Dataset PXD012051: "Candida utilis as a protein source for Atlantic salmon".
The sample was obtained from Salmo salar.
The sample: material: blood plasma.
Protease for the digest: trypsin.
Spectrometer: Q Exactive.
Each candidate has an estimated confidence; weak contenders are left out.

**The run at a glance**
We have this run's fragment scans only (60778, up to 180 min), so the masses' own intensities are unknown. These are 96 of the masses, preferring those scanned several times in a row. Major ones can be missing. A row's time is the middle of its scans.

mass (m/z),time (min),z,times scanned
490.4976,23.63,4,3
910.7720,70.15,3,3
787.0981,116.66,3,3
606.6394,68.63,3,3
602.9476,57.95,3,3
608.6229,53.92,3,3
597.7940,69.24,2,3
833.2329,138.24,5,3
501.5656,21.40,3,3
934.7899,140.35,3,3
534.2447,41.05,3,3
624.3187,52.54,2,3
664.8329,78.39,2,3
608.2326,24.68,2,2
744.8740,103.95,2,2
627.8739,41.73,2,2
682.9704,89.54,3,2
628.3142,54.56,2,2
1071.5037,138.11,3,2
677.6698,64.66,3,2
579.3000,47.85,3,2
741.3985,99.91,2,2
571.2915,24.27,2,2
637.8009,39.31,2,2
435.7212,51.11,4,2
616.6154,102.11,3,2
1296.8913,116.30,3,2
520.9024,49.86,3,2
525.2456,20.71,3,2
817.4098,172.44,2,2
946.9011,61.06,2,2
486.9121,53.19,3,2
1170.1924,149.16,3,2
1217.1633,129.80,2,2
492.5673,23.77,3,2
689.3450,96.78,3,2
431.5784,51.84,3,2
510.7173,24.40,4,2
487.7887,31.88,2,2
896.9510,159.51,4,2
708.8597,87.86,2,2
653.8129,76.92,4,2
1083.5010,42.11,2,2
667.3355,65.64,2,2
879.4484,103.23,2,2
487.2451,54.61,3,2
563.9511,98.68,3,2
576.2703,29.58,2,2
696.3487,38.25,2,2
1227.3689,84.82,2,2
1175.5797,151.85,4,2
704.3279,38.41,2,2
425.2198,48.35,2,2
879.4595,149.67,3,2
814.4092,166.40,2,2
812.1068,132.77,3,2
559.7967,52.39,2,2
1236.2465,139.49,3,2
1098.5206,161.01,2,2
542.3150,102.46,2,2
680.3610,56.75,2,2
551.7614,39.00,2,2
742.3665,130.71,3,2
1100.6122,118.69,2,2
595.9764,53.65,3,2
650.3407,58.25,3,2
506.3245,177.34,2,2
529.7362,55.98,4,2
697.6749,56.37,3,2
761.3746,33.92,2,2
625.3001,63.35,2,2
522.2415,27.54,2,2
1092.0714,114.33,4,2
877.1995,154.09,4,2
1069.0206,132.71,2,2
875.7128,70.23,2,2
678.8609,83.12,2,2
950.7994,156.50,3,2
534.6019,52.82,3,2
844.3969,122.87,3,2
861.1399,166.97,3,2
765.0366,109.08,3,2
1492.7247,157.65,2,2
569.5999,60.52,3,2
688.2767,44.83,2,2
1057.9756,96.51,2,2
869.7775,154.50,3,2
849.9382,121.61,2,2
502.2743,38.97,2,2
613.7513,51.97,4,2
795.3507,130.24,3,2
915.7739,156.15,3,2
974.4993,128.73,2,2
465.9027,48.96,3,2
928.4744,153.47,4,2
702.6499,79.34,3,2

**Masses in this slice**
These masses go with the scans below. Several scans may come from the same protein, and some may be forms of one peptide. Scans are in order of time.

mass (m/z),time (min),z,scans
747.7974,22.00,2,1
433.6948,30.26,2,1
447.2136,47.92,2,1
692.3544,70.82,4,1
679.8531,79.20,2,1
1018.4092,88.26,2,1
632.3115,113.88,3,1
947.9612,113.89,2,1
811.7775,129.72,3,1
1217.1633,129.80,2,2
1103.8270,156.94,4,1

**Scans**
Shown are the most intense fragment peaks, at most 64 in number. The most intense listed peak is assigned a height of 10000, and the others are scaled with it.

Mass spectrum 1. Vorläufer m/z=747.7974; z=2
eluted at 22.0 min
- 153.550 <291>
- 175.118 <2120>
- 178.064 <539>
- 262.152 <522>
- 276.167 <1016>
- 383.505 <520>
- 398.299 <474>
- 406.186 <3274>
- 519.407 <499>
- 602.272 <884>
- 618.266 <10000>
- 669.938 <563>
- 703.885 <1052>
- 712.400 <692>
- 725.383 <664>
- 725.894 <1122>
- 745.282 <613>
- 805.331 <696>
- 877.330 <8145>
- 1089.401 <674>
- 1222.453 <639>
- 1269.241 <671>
Candidates, best first:
#1 GRLC(cam)DC(cam)DPDC(cam)AR [very likely]
Marked peaks: y5 = 618.266, b7 = 877.330, y3 = 406.186, y1 = 175.118, b5 = 602.272, b9 = 1089.401, b6-NH3 = 745.282

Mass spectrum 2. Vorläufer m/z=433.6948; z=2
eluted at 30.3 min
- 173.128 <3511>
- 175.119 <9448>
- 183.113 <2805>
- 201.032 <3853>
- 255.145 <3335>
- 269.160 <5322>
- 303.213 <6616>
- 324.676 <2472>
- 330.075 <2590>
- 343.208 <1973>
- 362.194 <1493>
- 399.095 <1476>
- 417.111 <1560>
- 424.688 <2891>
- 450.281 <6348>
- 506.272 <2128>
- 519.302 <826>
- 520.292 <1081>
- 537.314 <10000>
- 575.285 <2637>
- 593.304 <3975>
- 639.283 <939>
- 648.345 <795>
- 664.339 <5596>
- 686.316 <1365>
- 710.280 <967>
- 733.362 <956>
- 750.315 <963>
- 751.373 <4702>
Candidates, best first:
#1 C(pyrocam)GESFKR [very likely]
Marked peaks: y4 = 537.314, y1 = 175.119, y2 = 303.213, y3 = 450.281, y4^2+ = 269.160, b2 = 201.032, precursor-H2O^2+ = 424.688, b3 = 330.075, y5-H2O^2+ = 324.676, b4 = 417.111, y6^2+ = 362.194, b4-H2O = 399.095, y4-NH3 = 520.292, y4-H2O = 519.302, y5-H2O = 648.345

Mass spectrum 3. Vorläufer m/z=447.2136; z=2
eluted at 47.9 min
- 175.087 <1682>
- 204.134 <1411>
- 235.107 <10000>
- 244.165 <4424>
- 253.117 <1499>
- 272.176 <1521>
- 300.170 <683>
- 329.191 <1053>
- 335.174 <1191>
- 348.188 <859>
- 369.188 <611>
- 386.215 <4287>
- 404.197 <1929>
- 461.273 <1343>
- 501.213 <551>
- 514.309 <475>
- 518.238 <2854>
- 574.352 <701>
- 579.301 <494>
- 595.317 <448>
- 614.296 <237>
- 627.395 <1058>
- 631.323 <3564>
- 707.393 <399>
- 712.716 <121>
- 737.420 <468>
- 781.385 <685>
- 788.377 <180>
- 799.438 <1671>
Candidates, best first:
#1 DFLNC(cam)PK [near certain]
Marked peaks: a2 = 235.107, y2 = 244.165, y5 = 631.323, y4 = 518.238, y3 = 404.197, a3 = 348.188, y4-NH3 = 501.213, y5-NH3 = 614.296
Further peaks fit a co-eluting peptide: KIWIGDLKPNR, charge 3, m/z 447.27; its peaks: y3 = 386.215, y4 = 514.309, y5 = 627.395, y7 = 799.438

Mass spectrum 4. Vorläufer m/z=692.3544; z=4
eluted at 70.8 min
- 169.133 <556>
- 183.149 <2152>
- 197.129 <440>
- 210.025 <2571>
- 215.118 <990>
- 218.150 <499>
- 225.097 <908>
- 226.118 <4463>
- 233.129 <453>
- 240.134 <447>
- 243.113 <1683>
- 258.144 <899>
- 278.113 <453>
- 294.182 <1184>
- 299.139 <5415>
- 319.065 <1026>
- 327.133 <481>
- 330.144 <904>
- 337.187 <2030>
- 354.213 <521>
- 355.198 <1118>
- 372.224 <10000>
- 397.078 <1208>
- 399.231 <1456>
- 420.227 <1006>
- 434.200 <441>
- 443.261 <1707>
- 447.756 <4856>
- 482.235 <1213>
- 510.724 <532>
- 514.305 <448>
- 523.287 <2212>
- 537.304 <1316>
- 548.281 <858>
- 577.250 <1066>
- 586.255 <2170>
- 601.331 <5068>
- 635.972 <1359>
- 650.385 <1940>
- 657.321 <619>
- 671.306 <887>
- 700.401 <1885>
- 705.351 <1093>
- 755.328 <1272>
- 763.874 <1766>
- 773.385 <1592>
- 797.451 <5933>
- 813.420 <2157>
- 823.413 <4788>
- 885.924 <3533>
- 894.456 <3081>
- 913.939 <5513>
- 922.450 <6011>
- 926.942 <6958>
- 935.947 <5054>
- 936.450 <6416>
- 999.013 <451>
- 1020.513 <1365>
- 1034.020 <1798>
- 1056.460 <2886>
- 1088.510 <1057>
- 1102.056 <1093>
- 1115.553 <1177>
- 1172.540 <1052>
Candidates, best first:
#1 YYNVNMRDERPFIATPPVSAAPQK at M+2 [very likely]
Marked peaks: y3 = 372.224, b15-H2O^2+ = 926.942, b15^2+ isotope = 936.450, y8 = 797.451, a2 = 299.139, y6 = 601.331, b15^2+ = 935.947, y9^2+ = 447.756, internal PQ = 226.118, b8 = 1056.460, internal PPVSAA = 523.287, y22^3+ = 813.420, y7 = 700.401, y4 = 443.261, y8^2+ = 399.231, internal PPV = 294.182, y3-NH3 = 355.198, y2-NH3 = 258.144, b10^2+ = 671.306, internal PV-CO = 169.133, y3-H2O = 354.213, b2 = 327.133, internal YN = 278.113, y5 = 514.305, internal AAP = 240.134, internal PV = 197.129

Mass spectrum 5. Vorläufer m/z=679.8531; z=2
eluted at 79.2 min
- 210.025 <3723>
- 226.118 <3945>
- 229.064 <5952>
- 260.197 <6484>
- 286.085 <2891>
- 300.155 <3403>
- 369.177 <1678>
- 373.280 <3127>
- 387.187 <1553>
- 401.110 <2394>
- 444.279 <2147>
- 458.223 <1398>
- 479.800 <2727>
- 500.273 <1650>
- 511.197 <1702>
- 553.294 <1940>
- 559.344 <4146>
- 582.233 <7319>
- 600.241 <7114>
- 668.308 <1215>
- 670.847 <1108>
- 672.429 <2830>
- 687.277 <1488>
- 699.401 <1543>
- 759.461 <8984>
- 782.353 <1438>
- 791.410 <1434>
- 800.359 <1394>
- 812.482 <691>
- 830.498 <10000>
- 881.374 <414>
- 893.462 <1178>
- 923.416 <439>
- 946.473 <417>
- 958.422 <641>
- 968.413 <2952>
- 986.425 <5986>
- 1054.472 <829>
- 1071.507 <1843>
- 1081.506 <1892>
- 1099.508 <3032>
Candidates, best first:
#1 MN(-nh3)GDKASLGELIK [likely]
Marked peaks: y8 = 830.498, y7 = 759.461, b6-H2O = 582.233, b6 = 600.241, y2 = 260.197, b10 = 986.425, b2 = 229.064, y5 = 559.344, internal LGE = 300.155, y3 = 373.280, b11 = 1099.508, b10-H2O = 968.413, b3 = 286.085, y6 = 672.429, y9^2+ = 479.800, b4 = 401.110, b11-H2O = 1081.506, a11 = 1071.507, b5-H2O = 511.197, internal SLGE = 387.187, b7 = 687.277, b8-H2O = 782.353, b8 = 800.359, precursor-H2O^2+ = 670.847, y8-H2O = 812.482

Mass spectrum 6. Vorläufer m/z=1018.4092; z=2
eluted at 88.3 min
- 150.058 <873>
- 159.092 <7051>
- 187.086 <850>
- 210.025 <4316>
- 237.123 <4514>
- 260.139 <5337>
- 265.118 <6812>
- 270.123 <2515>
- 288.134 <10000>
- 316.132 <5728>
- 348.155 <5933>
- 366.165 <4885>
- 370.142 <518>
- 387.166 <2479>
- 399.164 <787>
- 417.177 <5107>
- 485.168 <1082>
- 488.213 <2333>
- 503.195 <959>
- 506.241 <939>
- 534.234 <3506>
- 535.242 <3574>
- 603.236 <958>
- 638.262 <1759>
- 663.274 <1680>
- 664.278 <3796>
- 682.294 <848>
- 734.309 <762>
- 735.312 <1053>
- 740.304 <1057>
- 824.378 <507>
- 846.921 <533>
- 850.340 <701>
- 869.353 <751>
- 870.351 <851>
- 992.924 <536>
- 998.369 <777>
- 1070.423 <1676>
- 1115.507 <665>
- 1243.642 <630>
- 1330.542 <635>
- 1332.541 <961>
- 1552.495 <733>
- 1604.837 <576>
Candidates, best first: unknown

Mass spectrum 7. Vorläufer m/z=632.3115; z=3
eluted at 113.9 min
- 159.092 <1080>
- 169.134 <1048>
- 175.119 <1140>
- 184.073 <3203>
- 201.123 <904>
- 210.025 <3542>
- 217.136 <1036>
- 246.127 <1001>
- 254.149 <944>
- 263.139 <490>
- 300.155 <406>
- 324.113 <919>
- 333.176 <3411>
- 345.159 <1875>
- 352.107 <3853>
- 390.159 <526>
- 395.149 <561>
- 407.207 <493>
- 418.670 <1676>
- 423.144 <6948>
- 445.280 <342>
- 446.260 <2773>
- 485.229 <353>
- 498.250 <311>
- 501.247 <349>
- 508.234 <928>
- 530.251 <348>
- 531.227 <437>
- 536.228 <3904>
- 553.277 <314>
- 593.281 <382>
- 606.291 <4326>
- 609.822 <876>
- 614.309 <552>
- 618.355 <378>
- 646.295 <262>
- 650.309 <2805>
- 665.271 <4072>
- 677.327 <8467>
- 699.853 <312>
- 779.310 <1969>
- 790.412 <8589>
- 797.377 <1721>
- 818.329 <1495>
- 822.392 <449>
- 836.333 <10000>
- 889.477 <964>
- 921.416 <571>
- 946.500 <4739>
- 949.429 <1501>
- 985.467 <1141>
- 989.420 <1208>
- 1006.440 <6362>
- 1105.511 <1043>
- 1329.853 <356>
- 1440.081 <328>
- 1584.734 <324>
Candidates, best first:
#1 C(pyrocam)AHALENGLGVIAC(cam)IGEK [likely]
Marked peaks: b8 = 836.333, y7 = 790.412, y6 = 677.327, b4 = 423.144, b10 = 1006.440, y9 = 946.500, y5 = 606.291, b6 = 665.271, b5 = 536.228, b3 = 352.107, y3 = 333.176, y4 = 446.260, b7 = 779.310, internal IAC(cam) = 345.159, b8^2+ = 418.670, b8-H2O = 818.329, b10-NH3 = 989.420, b11 = 1105.511, y8 = 889.477, a5 = 508.234, a3 = 324.113, a4 = 395.149, b7^2+ = 390.159, internal IGE = 300.155

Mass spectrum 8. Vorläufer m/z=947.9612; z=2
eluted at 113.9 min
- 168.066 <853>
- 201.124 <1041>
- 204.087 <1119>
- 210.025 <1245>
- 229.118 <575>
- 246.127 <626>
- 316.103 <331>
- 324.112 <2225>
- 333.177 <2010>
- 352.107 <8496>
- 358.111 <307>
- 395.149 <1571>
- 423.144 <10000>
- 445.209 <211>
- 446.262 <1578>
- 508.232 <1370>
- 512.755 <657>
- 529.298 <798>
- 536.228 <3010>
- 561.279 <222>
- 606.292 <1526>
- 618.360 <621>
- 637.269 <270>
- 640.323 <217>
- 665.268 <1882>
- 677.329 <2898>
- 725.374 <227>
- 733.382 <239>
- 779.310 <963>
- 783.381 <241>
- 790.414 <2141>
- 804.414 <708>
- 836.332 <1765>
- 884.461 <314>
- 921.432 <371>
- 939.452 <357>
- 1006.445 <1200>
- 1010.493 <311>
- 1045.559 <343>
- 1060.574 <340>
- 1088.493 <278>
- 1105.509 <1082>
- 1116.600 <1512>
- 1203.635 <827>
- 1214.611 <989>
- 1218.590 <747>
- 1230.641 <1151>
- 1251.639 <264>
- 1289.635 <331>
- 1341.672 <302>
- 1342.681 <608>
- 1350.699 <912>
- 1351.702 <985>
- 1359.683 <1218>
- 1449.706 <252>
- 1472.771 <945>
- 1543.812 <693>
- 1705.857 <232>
Candidates, best first:
#1 C(pyrocam)AHALENGLGVIAC(cam)IGEK [likely]
Marked peaks: b4 = 423.144, b3 = 352.107, b5 = 536.228, y6 = 677.329, a3 = 324.112, y7 = 790.414, y3 = 333.177, b6 = 665.268, b8 = 836.332, y4 = 446.262, a4 = 395.149, y5 = 606.292, y11 = 1116.600, a5 = 508.232, y13 = 1359.683, b10 = 1006.445, y12 = 1230.641, b11 = 1105.509, b7 = 779.310, y14 = 1472.771, b12 = 1218.590, y15 = 1543.812, y13-NH3 = 1342.681, precursor-NH3^2+ = 939.452, b13 = 1289.635, y13-H2O = 1341.672, b11-NH3 = 1088.493

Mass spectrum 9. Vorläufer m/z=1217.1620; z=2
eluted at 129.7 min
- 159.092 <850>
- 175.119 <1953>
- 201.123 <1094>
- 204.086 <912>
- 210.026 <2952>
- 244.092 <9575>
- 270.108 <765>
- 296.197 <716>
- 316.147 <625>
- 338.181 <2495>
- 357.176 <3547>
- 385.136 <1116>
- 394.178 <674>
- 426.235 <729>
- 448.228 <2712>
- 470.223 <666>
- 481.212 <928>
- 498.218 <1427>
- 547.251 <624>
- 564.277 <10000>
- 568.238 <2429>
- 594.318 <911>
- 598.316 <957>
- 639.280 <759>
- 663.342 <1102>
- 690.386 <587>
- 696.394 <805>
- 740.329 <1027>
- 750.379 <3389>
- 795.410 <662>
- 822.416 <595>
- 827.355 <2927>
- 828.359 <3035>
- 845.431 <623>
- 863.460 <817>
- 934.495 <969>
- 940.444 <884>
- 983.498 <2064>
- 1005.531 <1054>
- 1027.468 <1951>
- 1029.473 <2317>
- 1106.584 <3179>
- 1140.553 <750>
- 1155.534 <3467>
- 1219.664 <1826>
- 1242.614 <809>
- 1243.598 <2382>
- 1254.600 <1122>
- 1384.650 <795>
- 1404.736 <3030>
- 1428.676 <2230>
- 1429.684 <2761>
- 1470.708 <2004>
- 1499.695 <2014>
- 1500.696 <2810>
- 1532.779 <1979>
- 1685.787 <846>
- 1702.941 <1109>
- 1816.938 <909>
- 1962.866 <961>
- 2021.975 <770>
Candidates, best first:
#1 LISVGFNGLQGQITAALSVPEYR [near certain]
Marked peaks: y4 = 564.277, y6 = 750.379, y10 = 1106.584, y13 = 1404.736, y2 = 338.181, y14 = 1532.779, y1 = 175.119, y11 = 1219.664, y5 = 663.342, y9 = 1005.531, y8 = 934.495, y17 = 1816.938, y7 = 863.460, b3-H2O = 296.197, y4-NH3 = 547.251

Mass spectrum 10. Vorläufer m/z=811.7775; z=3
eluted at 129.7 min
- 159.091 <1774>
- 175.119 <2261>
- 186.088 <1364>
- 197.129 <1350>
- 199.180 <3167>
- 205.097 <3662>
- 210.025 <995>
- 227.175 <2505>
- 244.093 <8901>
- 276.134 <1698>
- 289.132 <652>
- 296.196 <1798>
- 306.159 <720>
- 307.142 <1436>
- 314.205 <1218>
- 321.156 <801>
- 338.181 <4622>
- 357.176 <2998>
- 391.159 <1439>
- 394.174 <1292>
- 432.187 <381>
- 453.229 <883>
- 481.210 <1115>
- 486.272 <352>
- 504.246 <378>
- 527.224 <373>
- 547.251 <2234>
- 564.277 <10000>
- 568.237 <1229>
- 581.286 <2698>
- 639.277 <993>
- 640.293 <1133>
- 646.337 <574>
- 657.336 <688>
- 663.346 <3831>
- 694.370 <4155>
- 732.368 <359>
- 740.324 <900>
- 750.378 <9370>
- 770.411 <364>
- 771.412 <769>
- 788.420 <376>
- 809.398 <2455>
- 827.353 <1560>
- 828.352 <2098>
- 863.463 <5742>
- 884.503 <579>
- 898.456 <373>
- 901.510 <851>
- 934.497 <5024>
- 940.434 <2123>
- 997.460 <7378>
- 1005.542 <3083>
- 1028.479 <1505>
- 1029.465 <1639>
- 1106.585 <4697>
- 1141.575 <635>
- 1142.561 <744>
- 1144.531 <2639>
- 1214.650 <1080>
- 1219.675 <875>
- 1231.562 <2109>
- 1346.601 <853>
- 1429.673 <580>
Same neutral mass as scan 9, in a different charge state and at about the same time. Recurring here: that scan's y4, y5, y6, y7, y8, y9, y10 and y11.
Candidates, best first:
#1 LISVGFNGLQGQITAALSVPEYR [near certain]
Marked peaks: y4 = 564.277, y6 = 750.378, y7 = 863.463, y8 = 934.497, y10 = 1106.585, y2 = 338.181, y13-NH3^2+ = 694.370, y5 = 663.346, internal GF = 205.097, a2 = 199.180, y9 = 1005.542, b2 = 227.175, y1 = 175.119, y4-NH3 = 547.251, b3-H2O = 296.196, internal QG = 186.088, internal VP = 197.129, b3 = 314.205, b12 = 1214.650, y11 = 1219.675, b9 = 901.510, y2-NH3 = 321.156, b8-NH3 = 771.412, b8 = 788.420, b8-H2O = 770.411, y6-H2O = 732.368

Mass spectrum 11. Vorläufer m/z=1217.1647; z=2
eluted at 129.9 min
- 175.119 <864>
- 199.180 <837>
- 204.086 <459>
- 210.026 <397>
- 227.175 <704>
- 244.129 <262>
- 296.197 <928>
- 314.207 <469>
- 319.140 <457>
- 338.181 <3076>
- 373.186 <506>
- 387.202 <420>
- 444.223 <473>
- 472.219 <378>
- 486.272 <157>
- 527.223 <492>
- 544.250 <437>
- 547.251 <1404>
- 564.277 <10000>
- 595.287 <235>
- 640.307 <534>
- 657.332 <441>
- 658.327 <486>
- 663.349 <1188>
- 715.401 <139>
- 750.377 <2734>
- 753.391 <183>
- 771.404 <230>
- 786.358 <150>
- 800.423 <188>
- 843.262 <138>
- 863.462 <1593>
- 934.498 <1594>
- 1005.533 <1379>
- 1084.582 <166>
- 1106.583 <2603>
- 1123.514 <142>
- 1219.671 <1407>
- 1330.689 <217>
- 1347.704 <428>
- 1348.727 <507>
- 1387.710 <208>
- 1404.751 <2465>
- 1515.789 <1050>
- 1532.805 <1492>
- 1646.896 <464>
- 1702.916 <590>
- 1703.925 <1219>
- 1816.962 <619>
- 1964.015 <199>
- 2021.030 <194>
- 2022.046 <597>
The same neutral mass as scan 10, in a different charge state and at about the same time. Recurring here: scan 10's y4, y5, y6, y7, y8, y9, y10 and y11.
Candidates, best first:
#1 LISVGFNGLQGQITAALSVPEYR [near certain]
Marked peaks: y4 = 564.277, y2 = 338.181, y6 = 750.377, y10 = 1106.583, y13 = 1404.751, y8 = 934.498, y7 = 863.462, y14 = 1532.805, y11 = 1219.671, y4-NH3 = 547.251, y9 = 1005.533, y5 = 663.349, y14-NH3 = 1515.789, b3-H2O = 296.197, y1 = 175.119, a2 = 199.180, b2 = 227.175, y17 = 1816.962, y16 = 1702.916, b3 = 314.207, internal GFN = 319.140, internal SVG = 244.129, b8-NH3 = 771.404, y12-NH3 = 1330.689, y13-NH3 = 1387.710, y18 = 1964.015, y19 = 2021.030

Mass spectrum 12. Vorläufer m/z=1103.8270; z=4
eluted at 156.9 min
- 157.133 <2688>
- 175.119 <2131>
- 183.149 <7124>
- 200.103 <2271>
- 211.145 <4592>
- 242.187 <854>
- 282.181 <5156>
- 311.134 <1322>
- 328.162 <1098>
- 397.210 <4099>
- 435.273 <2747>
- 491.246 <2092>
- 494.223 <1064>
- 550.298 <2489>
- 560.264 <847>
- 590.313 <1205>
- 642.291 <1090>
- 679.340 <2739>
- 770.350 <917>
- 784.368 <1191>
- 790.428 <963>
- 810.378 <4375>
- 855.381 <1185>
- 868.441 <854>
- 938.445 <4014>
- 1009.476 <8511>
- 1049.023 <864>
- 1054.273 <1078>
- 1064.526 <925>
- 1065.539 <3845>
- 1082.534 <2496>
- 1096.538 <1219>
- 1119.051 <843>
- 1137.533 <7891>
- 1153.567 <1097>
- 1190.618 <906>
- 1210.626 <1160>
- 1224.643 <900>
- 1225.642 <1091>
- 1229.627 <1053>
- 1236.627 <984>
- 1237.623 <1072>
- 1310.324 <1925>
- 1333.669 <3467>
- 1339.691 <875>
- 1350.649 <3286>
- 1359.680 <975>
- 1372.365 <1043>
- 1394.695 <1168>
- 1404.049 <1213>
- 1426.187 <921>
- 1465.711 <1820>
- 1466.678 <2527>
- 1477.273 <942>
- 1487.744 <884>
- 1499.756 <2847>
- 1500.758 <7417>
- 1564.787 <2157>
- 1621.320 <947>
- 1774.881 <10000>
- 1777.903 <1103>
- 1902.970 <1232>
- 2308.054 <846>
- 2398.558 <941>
Candidates, best first: not identified

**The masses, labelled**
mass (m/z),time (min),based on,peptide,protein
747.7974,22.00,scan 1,GRLC(cam)DC(cam)DPDC(cam)AR,Proteoglycan 4 isoform X1 (A0A1S3PA95)
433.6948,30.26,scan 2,C(pyrocam)GESFKR,Proteoglycan 4 isoform X1 (A0A1S3PA95)
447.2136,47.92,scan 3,DFLNC(cam)PK,Proteoglycan 4 isoform X1 (A0A1S3PA95)
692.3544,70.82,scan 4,YYNVNMRDERPFIATPPVSAAPQK at M+2,Proteoglycan 4 isoform X1 (A0A1S3PA95)
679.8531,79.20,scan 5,MN(-nh3)GDKASLGELIK (uncertain),"Triosephosphate isomerase (A0A1S3P5Q0), if the peptide is right"
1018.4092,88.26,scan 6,unlabelled,-
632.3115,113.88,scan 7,C(pyrocam)AHALENGLGVIAC(cam)IGEK (uncertain),"Triosephosphate isomerase (A0A1S3P5Q0), if the peptide is right"
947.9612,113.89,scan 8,C(pyrocam)AHALENGLGVIAC(cam)IGEK (uncertain),"Triosephosphate isomerase (A0A1S3P5Q0), if the peptide is right"
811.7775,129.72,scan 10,LISVGFNGLQGQITAALSVPEYR,Proteoglycan 4 isoform X1 (A0A1S3PA95)
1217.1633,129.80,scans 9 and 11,LISVGFNGLQGQITAALSVPEYR,Proteoglycan 4 isoform X1 (A0A1S3PA95)
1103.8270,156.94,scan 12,unlabelled,-

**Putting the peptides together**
- Scans 1, 2, 3, 4, 9, 10 and 11: 5 peptides of Proteoglycan 4 isoform X1 (LOC106584136, A0A1S3PA95). These scans cover residues 68-86, 599-621, 714-737 and 742-748 of its 756 residues.